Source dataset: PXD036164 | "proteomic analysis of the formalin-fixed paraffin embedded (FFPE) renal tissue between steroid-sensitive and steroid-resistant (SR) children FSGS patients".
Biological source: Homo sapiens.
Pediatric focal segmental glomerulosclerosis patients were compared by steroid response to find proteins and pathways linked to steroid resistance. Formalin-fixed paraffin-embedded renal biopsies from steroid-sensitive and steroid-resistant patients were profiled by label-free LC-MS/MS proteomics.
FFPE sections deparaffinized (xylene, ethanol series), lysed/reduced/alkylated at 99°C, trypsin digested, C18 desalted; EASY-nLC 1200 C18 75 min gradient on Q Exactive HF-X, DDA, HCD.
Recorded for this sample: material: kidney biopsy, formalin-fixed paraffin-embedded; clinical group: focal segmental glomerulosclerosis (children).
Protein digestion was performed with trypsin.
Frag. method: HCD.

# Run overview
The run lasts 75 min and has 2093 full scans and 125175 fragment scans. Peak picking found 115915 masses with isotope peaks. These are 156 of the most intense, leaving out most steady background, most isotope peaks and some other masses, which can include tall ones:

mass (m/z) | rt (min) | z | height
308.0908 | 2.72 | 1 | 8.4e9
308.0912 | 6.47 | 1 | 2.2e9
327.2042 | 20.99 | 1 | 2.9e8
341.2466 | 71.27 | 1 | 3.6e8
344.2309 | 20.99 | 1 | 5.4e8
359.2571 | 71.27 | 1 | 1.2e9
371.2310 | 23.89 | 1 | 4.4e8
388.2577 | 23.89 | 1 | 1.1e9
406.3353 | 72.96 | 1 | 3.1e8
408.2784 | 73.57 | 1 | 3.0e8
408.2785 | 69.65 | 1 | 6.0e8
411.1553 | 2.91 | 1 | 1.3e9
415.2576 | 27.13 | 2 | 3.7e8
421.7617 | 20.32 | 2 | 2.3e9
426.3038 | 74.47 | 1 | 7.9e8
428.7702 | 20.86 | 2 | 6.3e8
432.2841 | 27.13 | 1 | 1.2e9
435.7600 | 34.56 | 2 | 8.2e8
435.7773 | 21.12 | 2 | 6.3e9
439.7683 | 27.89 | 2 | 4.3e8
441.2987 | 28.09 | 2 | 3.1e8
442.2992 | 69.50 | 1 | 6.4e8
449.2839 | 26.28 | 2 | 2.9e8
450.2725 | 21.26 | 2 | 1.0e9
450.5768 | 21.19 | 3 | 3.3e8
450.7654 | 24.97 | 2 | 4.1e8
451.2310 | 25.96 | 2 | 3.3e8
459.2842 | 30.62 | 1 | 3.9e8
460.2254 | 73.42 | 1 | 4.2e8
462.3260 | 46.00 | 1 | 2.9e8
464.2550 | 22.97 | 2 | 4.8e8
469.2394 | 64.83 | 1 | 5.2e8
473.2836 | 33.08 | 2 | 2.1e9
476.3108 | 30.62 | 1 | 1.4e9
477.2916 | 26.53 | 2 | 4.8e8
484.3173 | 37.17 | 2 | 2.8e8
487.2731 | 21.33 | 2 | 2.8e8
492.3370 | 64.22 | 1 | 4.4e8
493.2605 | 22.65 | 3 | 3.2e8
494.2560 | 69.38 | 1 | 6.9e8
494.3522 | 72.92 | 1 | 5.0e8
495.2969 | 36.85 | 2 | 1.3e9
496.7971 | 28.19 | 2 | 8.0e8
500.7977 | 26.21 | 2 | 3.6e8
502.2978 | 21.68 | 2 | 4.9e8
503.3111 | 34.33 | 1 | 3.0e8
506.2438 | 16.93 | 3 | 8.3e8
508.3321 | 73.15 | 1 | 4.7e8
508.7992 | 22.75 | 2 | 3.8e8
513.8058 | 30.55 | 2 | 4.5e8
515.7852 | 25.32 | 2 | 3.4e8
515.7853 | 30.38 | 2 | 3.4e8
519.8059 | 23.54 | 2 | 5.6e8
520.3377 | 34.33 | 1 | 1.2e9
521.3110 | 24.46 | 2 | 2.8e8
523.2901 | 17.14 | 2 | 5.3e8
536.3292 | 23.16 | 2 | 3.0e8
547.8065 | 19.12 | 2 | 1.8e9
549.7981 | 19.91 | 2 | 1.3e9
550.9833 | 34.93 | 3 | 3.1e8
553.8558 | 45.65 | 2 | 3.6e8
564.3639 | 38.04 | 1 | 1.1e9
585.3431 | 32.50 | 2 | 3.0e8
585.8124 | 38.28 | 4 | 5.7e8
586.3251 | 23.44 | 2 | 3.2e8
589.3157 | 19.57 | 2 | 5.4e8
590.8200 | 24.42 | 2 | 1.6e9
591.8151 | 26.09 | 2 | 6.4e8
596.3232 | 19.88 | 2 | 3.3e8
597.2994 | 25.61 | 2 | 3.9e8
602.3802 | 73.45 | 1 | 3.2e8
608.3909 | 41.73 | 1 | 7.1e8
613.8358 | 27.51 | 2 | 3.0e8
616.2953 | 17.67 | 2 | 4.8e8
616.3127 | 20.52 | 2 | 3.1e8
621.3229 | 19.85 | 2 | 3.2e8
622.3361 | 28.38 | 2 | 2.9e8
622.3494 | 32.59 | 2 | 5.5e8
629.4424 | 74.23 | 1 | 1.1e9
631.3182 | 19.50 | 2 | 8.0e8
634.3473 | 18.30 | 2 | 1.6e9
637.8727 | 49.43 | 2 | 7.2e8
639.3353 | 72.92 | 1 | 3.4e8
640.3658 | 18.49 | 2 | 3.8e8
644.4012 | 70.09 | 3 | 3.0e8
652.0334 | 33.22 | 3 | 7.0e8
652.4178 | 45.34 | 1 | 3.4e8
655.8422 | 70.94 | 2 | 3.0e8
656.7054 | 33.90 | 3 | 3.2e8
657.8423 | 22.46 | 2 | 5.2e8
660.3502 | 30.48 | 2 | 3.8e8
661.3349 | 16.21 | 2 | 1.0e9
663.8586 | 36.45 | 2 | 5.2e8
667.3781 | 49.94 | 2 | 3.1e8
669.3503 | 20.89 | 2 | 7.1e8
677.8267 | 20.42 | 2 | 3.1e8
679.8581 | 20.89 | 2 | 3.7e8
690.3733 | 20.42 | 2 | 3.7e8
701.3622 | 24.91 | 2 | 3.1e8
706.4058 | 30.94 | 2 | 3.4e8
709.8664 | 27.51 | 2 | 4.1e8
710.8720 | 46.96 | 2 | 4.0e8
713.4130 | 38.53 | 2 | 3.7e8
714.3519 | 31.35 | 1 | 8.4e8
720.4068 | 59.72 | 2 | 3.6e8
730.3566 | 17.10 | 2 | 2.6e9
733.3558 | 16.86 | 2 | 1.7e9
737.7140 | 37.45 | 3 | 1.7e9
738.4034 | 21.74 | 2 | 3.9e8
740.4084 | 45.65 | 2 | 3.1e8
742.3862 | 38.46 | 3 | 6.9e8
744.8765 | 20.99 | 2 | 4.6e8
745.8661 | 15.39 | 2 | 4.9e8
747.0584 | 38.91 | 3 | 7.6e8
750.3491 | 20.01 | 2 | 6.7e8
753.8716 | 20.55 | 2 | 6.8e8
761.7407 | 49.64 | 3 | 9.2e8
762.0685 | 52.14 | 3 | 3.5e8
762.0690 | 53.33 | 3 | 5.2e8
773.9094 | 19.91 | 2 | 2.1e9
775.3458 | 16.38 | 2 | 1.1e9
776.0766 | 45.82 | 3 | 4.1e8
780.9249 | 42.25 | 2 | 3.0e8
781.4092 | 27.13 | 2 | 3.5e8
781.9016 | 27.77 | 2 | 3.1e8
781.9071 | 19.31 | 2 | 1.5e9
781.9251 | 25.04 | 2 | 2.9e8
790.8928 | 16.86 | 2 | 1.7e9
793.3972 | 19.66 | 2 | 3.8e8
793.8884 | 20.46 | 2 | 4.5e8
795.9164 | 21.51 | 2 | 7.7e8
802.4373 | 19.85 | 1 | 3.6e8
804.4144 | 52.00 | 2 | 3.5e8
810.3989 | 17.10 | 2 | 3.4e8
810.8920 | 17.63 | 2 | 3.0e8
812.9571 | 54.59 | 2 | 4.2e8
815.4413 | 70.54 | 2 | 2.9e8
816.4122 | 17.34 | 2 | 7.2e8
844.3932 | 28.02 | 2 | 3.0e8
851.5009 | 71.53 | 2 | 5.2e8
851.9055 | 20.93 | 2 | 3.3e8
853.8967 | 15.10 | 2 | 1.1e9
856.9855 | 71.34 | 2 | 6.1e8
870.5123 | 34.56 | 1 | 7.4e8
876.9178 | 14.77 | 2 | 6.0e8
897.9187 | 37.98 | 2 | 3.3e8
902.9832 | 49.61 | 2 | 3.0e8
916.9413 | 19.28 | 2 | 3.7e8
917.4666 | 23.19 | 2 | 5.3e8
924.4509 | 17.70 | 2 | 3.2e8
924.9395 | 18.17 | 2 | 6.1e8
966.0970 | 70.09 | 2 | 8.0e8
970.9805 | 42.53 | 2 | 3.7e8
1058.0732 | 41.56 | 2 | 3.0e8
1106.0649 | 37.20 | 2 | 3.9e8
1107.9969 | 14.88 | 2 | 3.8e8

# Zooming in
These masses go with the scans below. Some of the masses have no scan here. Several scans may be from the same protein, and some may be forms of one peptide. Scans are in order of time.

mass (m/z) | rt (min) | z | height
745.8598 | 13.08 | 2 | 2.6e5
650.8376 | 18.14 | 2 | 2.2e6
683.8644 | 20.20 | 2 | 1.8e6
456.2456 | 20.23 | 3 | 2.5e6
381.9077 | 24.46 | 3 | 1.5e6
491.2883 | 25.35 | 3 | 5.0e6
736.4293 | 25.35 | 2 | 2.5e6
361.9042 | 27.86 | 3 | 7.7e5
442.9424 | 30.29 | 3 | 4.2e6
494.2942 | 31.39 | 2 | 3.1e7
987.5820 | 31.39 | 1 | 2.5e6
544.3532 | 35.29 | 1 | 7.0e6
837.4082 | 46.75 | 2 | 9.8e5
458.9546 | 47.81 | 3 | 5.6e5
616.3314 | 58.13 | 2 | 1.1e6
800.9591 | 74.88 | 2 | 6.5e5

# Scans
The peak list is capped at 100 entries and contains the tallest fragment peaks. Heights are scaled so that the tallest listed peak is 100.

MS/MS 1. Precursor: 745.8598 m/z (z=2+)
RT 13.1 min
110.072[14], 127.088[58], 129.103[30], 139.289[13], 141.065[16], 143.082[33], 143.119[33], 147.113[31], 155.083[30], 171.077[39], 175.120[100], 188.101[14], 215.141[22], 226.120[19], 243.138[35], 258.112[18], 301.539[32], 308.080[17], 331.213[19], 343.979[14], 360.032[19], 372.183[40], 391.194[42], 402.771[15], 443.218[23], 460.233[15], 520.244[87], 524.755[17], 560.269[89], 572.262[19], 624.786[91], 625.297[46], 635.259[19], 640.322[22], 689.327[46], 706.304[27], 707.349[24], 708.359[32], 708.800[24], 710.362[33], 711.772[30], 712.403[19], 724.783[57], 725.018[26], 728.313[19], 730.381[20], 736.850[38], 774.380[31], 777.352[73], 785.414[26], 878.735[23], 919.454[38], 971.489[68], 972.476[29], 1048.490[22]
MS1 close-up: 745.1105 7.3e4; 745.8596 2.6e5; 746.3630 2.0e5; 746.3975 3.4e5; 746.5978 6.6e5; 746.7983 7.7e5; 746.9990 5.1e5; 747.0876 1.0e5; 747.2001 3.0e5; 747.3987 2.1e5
Peak annotations: 143.082 [internal-AA], 175.120 [y1], 215.141 [a2], 243.138 [b2], 258.112 [internal-AAD], 372.183 [b3], 391.194 [y3], 443.218 [b4], 460.233 [y8^2], 520.244 [y4], 524.755 [y9^2], 560.269 [y10^2], 572.262 [b5], 624.786 [y11^2], 635.259 [y5], 689.327 [y12^2], 706.304 [y6], 736.850 [prec-18^2], 777.352 [y7], 785.414 [b7], 919.454 [y8], 971.489 [b9], 1048.490 [y9]
Proposed sequence: LEEAEK(me)AADESER (0.90)

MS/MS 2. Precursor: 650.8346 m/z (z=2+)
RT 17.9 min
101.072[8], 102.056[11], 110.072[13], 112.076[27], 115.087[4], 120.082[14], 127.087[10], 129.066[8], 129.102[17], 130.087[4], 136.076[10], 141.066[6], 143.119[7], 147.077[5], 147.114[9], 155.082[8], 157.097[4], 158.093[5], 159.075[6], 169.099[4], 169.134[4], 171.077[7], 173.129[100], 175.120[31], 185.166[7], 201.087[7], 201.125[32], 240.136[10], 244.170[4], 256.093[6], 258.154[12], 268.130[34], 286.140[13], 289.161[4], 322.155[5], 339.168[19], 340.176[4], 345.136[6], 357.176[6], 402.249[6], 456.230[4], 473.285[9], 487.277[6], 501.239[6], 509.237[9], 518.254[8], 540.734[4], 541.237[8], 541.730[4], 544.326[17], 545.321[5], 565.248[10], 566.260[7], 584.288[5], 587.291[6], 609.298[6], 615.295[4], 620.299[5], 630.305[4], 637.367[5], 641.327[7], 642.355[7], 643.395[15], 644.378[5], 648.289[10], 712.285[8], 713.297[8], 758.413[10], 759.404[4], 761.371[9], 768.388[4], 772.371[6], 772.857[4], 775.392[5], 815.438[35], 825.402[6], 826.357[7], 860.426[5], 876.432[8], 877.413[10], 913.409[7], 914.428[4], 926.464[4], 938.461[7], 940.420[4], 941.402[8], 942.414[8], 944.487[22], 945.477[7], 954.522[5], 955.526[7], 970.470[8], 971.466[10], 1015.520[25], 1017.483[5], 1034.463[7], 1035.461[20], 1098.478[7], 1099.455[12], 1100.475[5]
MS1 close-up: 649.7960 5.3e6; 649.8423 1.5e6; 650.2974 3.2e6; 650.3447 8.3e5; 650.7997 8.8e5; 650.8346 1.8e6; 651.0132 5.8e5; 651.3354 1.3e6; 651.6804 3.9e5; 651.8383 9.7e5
Peak annotations: 102.056 [a1], 158.093 [y1-17], 175.120 [y1], 268.130 [b2-18], 286.140 [b2], 289.161 [y2], 339.168 [b3-18], 357.176 [b3], 402.249 [y3], 473.285 [y4], 544.326 [y5], 643.395 [y6], 758.413 [y7], 815.438 [y8], 926.464 [y9-18], 944.487 [y9], 1015.520 [y10]
Proposed sequence: EK(fo)AEGDVAALNR (0.80) / (fo)-EKAEGDVAALNR (0.10)

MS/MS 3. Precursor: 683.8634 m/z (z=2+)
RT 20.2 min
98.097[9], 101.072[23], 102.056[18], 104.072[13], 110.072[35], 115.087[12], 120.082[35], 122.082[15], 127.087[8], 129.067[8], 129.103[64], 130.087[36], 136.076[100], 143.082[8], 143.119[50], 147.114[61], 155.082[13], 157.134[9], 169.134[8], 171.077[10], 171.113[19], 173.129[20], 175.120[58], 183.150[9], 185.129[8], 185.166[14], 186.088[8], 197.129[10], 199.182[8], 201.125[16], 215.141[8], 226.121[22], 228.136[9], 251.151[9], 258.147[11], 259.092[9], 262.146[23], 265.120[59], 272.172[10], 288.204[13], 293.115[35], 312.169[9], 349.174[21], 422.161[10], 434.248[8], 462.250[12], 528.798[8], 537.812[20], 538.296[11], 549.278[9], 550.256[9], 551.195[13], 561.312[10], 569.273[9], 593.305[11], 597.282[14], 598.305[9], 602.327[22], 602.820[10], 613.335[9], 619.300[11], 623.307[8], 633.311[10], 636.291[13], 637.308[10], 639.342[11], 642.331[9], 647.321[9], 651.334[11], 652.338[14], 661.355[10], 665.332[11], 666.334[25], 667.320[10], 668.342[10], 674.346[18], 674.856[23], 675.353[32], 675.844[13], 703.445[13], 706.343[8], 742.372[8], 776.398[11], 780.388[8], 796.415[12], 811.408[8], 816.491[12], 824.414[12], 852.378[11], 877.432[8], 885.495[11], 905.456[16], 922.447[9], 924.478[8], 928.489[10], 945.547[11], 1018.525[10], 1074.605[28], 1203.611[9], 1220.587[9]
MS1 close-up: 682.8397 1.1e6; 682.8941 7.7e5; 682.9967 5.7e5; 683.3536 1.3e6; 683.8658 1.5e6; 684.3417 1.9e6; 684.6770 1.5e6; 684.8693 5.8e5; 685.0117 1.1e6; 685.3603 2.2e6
Peak annotations: 102.056 [E immonium], 129.103 [y1-18], 130.087 [y1-17], 136.076 [Y immonium], 147.114 [y1], 265.120 [a2], 293.115 [b2], 349.174 [y3], 422.161 [b3], 462.250 [y4], 528.798 [y9-18^2], 537.812 [y9^2], 551.195 [b4], 602.327 [y10^2], 674.856 [prec-18^2], 675.353 [prec-17^2], 703.445 [y6], 905.456 [b7], 945.547 [y8], 1074.605 [y9], 1220.587 [b10]
Proposed sequence: YEEEIKLLSDK (0.99)

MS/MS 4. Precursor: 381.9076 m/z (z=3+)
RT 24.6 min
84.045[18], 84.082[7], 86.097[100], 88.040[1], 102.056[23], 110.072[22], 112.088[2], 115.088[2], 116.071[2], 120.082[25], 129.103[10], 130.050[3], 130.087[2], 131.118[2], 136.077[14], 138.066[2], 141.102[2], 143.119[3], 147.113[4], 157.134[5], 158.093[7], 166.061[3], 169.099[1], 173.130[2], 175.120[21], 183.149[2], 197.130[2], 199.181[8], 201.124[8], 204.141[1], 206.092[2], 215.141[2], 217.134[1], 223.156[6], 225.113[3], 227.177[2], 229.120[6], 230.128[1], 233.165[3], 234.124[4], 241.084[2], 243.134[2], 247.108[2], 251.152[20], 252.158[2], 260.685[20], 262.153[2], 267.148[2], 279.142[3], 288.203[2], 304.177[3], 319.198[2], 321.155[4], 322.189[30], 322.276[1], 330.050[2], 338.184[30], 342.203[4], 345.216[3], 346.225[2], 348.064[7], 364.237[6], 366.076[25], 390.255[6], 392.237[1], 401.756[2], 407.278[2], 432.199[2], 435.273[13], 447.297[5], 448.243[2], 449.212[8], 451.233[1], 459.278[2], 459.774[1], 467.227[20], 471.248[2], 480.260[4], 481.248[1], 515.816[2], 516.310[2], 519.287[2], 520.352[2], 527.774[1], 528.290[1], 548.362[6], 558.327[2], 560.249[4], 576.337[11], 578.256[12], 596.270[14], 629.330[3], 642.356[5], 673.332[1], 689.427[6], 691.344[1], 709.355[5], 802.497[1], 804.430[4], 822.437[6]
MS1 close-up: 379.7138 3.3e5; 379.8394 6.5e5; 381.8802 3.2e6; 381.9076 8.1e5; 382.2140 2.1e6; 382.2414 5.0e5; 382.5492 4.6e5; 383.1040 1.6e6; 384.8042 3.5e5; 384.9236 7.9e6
Peak annotations: 84.045 [E-18 immonium], 84.082 [K-17 immonium], 86.097 [L/I immonium], 88.040 [D immonium], 102.056 [E immonium], 129.103 [y1-18], 130.087 [y1-17], 147.113 [y1], 199.181 [a2], 215.141 [y4-18^2], 227.177 [b2], 342.203 [b3], 345.216 [y6^2], 401.756 [y7^2], 447.297 [y4], 471.248 [internal-DLIE], 515.816 [y9^2], 558.327 [y5-18], 576.337 [y5], 689.427 [y6], 802.497 [y7]
Proposed sequence: ILDLIESGK(me2)K (0.70)

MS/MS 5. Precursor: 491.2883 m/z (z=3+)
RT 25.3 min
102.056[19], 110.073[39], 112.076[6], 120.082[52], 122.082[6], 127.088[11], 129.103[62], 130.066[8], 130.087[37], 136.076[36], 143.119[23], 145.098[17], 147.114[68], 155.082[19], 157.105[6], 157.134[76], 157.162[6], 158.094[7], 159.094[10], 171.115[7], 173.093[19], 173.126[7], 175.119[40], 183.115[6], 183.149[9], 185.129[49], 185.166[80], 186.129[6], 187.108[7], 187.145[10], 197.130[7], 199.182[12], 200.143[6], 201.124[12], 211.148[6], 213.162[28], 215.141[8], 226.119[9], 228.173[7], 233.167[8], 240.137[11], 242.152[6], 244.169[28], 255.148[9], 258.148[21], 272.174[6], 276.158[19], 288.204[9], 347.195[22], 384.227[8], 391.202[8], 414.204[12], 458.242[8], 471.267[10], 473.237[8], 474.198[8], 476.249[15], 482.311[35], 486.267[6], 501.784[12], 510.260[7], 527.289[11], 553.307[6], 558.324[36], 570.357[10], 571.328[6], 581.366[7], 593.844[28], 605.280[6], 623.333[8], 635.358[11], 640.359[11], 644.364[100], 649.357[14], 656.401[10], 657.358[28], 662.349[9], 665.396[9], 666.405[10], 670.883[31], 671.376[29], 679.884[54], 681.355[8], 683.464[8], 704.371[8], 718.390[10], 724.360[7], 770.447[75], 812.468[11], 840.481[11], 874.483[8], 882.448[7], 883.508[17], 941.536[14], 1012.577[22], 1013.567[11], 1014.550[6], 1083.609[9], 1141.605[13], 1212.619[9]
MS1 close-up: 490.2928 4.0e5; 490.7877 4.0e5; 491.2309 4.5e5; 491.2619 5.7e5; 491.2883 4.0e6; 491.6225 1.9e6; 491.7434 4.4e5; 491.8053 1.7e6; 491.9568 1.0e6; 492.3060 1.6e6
Peak annotations: 102.056 [E immonium], 129.103 [y1-18], 130.066 [y2-17^2], 130.087 [y1-17], 147.114 [y1], 157.134 [a2], 185.129 [b2], 258.148 [y2-18], 276.158 [y2], 347.195 [y3], 501.784 [y8^2], 558.324 [y9^2], 593.844 [y10^2], 605.280 [y5], 635.358 [y11-18^2], 644.364 [y11^2], 670.883 [y12-18^2], 671.376 [y12-17^2], 679.884 [y12^2], 874.483 [y7]
Proposed sequence: LATALQK(me2)LEEAEK (0.85)

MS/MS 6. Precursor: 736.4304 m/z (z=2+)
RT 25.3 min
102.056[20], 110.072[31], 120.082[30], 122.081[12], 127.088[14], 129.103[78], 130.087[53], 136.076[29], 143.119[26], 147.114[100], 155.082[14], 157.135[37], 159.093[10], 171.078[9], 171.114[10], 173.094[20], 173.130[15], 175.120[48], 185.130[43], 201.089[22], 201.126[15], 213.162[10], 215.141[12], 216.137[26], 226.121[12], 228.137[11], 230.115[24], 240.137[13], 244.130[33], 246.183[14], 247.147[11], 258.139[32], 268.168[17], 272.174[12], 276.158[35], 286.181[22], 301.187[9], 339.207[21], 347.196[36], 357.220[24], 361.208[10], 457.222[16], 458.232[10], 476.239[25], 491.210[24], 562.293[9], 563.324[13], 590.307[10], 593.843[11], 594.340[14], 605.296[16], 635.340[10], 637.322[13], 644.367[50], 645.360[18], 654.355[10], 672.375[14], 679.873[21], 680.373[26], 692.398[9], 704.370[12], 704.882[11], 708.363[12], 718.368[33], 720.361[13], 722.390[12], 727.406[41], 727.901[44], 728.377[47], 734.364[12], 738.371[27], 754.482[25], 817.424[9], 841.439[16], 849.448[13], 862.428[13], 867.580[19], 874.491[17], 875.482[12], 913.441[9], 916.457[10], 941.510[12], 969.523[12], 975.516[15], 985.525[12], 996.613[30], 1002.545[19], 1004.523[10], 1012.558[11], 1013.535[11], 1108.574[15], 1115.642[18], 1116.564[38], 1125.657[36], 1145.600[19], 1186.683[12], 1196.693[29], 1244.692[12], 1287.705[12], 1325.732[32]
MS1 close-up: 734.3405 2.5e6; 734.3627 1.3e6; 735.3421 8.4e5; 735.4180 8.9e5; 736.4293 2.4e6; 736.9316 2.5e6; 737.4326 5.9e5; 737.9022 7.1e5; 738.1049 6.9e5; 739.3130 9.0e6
The same neutral mass as scan 5, in a different charge state and at about the same time. Recurring here: scan 5's b2, y1, y2, y3, y7, y10^2, y11^2 and y12^2.
Peak annotations: 102.056 [E immonium], 129.103 [y1-18], 130.087 [y1-17], 147.114 [y1], 155.082 [internal-AT-18], 157.135 [a2], 173.094 [internal-AT], 185.130 [b2], 201.089 [internal-EA], 226.121 [internal-ATA-18], 244.130 [internal-ATA], 268.168 [b3-18], 276.158 [y2], 286.181 [b3], 339.207 [b4-18], 347.196 [y3], 357.220 [b4], 458.232 [y4-18], 476.239 [y4], 563.324 [b10^2], 593.843 [y10^2], 594.340 [y10^2+i], 644.367 [y11^2], 654.355 [b12-18^2], 679.873 [y12^2], 680.373 [y12^2+i], 718.368 [y6], 727.406 [prec-18^2], 727.901 [prec-17^2], 754.482 [b7], 867.580 [b8], 874.491 [y7], 985.525 [y8-17], 996.613 [b9], 1002.545 [y8], 1115.642 [y9], 1125.657 [b10], 1186.683 [y10], 1196.693 [b11], 1287.705 [y11], 1325.732 [b12]
Proposed sequence: LATALQK(me2)LEEAEK (0.90)

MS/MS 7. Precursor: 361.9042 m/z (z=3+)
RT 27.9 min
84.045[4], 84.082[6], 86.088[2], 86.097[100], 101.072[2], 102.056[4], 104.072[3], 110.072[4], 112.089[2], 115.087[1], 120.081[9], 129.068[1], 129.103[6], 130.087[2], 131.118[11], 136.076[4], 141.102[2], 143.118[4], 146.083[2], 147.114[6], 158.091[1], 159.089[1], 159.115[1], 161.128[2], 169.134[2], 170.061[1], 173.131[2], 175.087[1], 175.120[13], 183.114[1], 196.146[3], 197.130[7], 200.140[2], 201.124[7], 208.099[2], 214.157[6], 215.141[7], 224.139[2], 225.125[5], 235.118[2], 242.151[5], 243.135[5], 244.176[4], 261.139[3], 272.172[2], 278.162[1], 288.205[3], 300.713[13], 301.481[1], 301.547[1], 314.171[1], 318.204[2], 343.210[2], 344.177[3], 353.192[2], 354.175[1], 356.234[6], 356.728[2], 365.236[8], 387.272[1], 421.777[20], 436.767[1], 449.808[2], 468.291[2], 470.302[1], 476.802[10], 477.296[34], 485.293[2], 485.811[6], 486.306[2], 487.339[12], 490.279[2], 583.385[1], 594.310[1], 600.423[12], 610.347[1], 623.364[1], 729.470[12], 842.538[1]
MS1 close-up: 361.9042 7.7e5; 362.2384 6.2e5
Peak annotations: 84.045 [E-18 immonium], 84.082 [K-17 immonium], 86.097 [L/I immonium], 101.072 [Q immonium], 102.056 [E immonium], 158.091 [y1-17], 175.120 [y1], 200.140 [internal-KA], 214.157 [a2], 215.141 [internal-EL-28], 224.139 [b2-18], 225.125 [b2-17], 242.151 [b2], 243.135 [internal-EL], 288.205 [y2], 300.713 [y5^2], 421.777 [y7^2], 476.802 [y8-18^2], 477.296 [y8-17^2], 485.811 [y8^2], 583.385 [y5-17], 600.423 [y5], 842.538 [y7]
Proposed sequence: LQELKAILR (0.85) / LQLEKAILR (0.05)

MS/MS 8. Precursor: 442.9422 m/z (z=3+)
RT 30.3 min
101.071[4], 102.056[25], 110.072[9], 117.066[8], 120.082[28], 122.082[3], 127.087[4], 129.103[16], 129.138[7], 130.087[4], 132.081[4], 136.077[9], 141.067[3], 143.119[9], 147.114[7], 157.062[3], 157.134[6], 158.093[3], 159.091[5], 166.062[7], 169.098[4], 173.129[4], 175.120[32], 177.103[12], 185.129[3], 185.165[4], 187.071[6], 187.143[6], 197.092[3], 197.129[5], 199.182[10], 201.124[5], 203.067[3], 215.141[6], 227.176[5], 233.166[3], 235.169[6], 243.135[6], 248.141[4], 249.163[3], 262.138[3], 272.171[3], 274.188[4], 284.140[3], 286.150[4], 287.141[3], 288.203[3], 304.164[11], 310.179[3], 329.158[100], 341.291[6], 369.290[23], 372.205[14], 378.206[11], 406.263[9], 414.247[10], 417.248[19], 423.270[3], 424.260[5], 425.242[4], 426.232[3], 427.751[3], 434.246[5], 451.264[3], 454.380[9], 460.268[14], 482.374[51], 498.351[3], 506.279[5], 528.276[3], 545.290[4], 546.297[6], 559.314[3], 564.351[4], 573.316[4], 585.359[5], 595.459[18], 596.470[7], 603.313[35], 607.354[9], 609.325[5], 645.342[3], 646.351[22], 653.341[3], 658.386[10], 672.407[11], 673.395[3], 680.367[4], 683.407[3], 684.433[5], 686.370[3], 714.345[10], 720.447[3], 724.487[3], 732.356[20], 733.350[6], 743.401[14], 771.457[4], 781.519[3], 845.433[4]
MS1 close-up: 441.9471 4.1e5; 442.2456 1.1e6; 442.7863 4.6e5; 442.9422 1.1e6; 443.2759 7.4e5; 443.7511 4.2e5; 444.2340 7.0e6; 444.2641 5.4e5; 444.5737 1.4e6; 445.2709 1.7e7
Peak annotations: 102.056 [E immonium], 129.138 [a1], 158.093 [y1-17], 175.120 [y1], 286.150 [y2-18], 287.141 [y2-17], 304.164 [y2], 341.291 [a3], 369.290 [b3], 417.248 [y3], 454.380 [a4], 482.374 [b4], 528.276 [y4-18], 546.297 [y4], 595.459 [b5], 603.313 [y5], 714.345 [y6-18], 732.356 [y6], 781.519 [b7], 845.433 [y7]
Proposed sequence: K(me2)LVILEGELER (0.75)

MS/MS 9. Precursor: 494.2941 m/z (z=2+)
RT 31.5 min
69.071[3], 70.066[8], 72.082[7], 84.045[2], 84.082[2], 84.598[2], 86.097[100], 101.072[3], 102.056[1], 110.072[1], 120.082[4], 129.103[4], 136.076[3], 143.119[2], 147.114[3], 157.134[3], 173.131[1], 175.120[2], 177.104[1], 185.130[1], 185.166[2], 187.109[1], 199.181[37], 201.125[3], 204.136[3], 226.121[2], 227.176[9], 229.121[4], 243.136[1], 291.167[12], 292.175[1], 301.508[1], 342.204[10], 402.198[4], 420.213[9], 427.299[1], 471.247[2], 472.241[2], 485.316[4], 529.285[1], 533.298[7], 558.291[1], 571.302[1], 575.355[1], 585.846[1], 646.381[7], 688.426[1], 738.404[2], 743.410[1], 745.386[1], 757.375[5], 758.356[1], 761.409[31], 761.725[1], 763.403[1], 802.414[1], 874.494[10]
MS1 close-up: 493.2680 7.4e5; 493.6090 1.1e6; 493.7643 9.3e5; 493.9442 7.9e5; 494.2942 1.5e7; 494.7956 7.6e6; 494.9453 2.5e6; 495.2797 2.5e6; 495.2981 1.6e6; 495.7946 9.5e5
Peak annotations: 84.045 [E-18 immonium], 84.082 [K-17 immonium], 86.097 [L/I immonium], 102.056 [E immonium], 129.103 [y1-18], 147.114 [y1], 187.109 [y2-17], 199.181 [a2], 201.125 [internal-LD-28], 204.136 [y2], 227.176 [b2], 229.121 [internal-LD], 243.136 [internal-IE], 291.167 [y3], 342.204 [b3], 402.198 [y4-18], 420.213 [y4], 471.247 [internal-DLIE], 533.298 [y5], 646.381 [y6], 761.409 [y7], 874.494 [y8]
Proposed sequence: ILDLIESGK (0.99)

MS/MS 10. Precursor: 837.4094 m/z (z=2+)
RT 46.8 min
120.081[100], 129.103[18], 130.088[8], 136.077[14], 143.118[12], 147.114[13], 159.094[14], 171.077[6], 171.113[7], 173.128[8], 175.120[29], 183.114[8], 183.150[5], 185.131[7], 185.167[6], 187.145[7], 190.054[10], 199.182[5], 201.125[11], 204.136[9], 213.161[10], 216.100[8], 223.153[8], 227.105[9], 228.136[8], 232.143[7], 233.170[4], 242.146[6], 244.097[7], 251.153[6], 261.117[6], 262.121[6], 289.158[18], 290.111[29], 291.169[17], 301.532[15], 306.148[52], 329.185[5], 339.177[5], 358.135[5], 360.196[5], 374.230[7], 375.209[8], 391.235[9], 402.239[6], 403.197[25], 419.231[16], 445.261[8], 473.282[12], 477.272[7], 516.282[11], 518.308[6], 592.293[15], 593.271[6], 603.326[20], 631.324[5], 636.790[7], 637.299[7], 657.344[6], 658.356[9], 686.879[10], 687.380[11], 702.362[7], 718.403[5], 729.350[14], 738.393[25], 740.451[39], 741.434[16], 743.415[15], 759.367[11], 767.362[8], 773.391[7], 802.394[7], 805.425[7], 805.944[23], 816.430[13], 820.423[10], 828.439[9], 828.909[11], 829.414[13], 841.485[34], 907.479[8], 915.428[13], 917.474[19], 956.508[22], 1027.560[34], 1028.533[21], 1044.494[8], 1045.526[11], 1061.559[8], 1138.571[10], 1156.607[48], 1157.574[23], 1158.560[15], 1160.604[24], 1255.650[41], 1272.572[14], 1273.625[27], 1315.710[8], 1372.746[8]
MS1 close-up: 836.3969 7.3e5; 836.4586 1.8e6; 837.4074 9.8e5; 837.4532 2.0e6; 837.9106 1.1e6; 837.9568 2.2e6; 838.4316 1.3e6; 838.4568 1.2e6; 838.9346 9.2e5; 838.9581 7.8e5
Peak annotations: 120.081 [F immonium], 129.103 [y1-18], 130.088 [y1-17], 147.114 [y1], 159.094 [W immonium], 204.136 [y2], 289.158 [b2], 291.169 [y3], 402.239 [b3], 477.272 [y5], 516.282 [b4], 592.293 [y6], 636.790 [y11^2], 729.350 [y7], 759.367 [b6], 915.428 [y8], 1044.494 [y9], 1272.572 [y11]
Proposed sequence: (fo)-IFINNEWHDSVSGK (0.90)

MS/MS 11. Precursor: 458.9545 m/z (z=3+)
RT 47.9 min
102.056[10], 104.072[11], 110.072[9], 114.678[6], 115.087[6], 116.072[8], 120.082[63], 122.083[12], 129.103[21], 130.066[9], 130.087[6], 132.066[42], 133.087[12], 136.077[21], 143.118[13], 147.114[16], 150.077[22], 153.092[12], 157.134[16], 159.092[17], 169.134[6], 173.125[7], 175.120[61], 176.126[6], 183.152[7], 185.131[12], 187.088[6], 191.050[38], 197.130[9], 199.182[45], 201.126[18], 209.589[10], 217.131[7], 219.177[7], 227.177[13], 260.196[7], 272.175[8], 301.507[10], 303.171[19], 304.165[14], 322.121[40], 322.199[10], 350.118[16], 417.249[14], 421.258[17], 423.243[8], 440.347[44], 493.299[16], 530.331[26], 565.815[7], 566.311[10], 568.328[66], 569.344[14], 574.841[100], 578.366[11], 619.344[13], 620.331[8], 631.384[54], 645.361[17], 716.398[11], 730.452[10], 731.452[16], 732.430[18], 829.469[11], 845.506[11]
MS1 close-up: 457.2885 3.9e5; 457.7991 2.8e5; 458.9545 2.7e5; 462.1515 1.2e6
Peak annotations: 102.056 [E immonium], 136.077 [Y immonium], 175.120 [y1], 176.126 [y1+i], 199.182 [a2], 227.177 [b2], 304.165 [y2], 417.249 [y3], 421.258 [y10^3], 530.331 [y4], 574.841 [y9^2], 631.384 [y10^2], 645.361 [y5], 716.398 [y6]
Proposed sequence: LLYK(me2)LADLIER (0.90)

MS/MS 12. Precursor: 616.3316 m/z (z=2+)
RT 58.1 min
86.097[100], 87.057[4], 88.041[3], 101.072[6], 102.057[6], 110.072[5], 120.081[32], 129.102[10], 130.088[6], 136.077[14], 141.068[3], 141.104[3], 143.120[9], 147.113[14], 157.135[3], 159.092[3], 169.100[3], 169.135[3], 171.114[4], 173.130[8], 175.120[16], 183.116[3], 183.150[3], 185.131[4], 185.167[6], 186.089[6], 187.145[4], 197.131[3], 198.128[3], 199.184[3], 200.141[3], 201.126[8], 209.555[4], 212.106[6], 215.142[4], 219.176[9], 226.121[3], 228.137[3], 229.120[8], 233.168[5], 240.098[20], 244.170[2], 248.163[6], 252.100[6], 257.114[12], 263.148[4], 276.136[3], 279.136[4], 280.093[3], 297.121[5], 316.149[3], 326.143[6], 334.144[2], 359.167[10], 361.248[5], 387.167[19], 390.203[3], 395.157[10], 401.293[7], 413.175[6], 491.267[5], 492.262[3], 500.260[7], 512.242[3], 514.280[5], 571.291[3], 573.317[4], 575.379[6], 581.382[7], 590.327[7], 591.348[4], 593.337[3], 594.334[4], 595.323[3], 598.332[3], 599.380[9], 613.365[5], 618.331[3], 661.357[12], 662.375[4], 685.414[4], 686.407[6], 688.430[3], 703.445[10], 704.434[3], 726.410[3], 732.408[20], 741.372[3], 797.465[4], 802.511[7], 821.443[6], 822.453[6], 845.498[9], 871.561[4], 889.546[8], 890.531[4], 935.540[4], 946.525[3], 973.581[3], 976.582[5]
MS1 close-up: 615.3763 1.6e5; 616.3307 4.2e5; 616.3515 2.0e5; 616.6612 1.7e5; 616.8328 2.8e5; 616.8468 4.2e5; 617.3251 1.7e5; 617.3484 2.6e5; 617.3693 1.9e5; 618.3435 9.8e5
Peak annotations: 86.097 [L/I immonium], 87.057 [N immonium], 120.081 [F immonium], 175.120 [y1], 212.106 [a2], 240.098 [b2], 359.167 [a3], 387.167 [b3], 390.203 [y3], 491.267 [y4], 500.260 [b4], 571.291 [b5], 590.327 [y5], 661.357 [y6], 732.408 [y7], 845.498 [y8]
Proposed sequence: (fo)-NPFLAAVTTNR (0.90)

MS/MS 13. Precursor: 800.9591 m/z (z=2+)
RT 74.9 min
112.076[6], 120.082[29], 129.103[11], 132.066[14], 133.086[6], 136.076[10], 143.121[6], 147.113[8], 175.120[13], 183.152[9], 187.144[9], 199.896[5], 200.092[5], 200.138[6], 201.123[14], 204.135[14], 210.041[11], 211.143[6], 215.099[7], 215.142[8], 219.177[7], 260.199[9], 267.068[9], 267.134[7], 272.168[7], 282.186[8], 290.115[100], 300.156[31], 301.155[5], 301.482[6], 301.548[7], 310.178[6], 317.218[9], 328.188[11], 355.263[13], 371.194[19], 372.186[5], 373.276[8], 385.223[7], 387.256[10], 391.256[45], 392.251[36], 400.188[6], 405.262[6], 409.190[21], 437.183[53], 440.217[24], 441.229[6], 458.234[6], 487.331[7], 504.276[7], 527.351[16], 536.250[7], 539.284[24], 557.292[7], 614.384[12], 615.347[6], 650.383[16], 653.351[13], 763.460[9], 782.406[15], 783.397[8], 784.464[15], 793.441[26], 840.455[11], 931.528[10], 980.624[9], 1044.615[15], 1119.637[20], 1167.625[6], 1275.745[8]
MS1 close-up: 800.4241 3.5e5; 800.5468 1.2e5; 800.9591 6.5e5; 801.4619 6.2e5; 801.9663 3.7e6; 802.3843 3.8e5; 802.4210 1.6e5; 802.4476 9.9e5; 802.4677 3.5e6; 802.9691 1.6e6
Peak annotations: 129.103 [y1-18], 147.113 [y1], 204.135 [y2], 300.156 [b3], 317.218 [y3], 371.194 [b4], 440.217 [b5-18], 527.351 [y5], 539.284 [b6-18], 557.292 [b6], 614.384 [y6], 931.528 [y9], 1044.615 [y10]
Proposed sequence: (fo)-SALASVIM(ox)GLSPILGK (0.85)

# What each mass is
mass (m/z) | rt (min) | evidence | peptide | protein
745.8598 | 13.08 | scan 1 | LEEAEK(me)AADESER | TPM4 (or a close relative)
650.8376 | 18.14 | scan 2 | EK(fo)AEGDVAALNR (site uncertain) | TPM4
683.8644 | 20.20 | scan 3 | YEEEIKLLSDK | TPM4
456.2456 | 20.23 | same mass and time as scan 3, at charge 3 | YEEEIKLLSDK | TPM4
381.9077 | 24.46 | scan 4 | ILDLIESGK(me2)K (uncertain) | ALDH1A1, if the peptide is right
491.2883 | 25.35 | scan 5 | LATALQK(me2)LEEAEK | TPM4 (or a close relative)
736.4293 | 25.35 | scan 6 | LATALQK(me2)LEEAEK | TPM4 (or a close relative)
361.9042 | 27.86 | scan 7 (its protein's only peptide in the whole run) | LQELKAILR | MED14 (rests on one peptide)
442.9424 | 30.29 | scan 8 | K(me2)LVILEGELER (uncertain) | TPM4 (or a close relative), if the peptide is right
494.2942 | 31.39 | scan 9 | ILDLIESGK | ALDH1A1
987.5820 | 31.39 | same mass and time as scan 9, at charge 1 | ILDLIESGK | ALDH1A1
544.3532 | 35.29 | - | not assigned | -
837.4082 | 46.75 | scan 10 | (fo)-IFINNEWHDSVSGK | ALDH1A1
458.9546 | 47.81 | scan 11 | LLYK(me2)LADLIER | ALDH1A1
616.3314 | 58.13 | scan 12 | (fo)-NPFLAAVTTNR | POR
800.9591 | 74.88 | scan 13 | (fo)-SALASVIM(ox)GLSPILGK | PPP2R1A

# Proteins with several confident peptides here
- Scans 1, 2, 3, 5 and 6: 4 peptides of Tropomyosin alpha-4 chain (TPM4, P67936). These scans cover residues 43-54, 70-89 and 185-195 of its 248 residues. 2 of the peptides could also come from a close relative. Scan 8 may belong here too.
- Scans 9, 10 and 11: 3 peptides of Aldehyde dehydrogenase 1A1 (ALDH1A1, P00352). These scans cover residues 23-36, 88-98 and 354-362 of its 501 residues. Scan 4 may belong here too.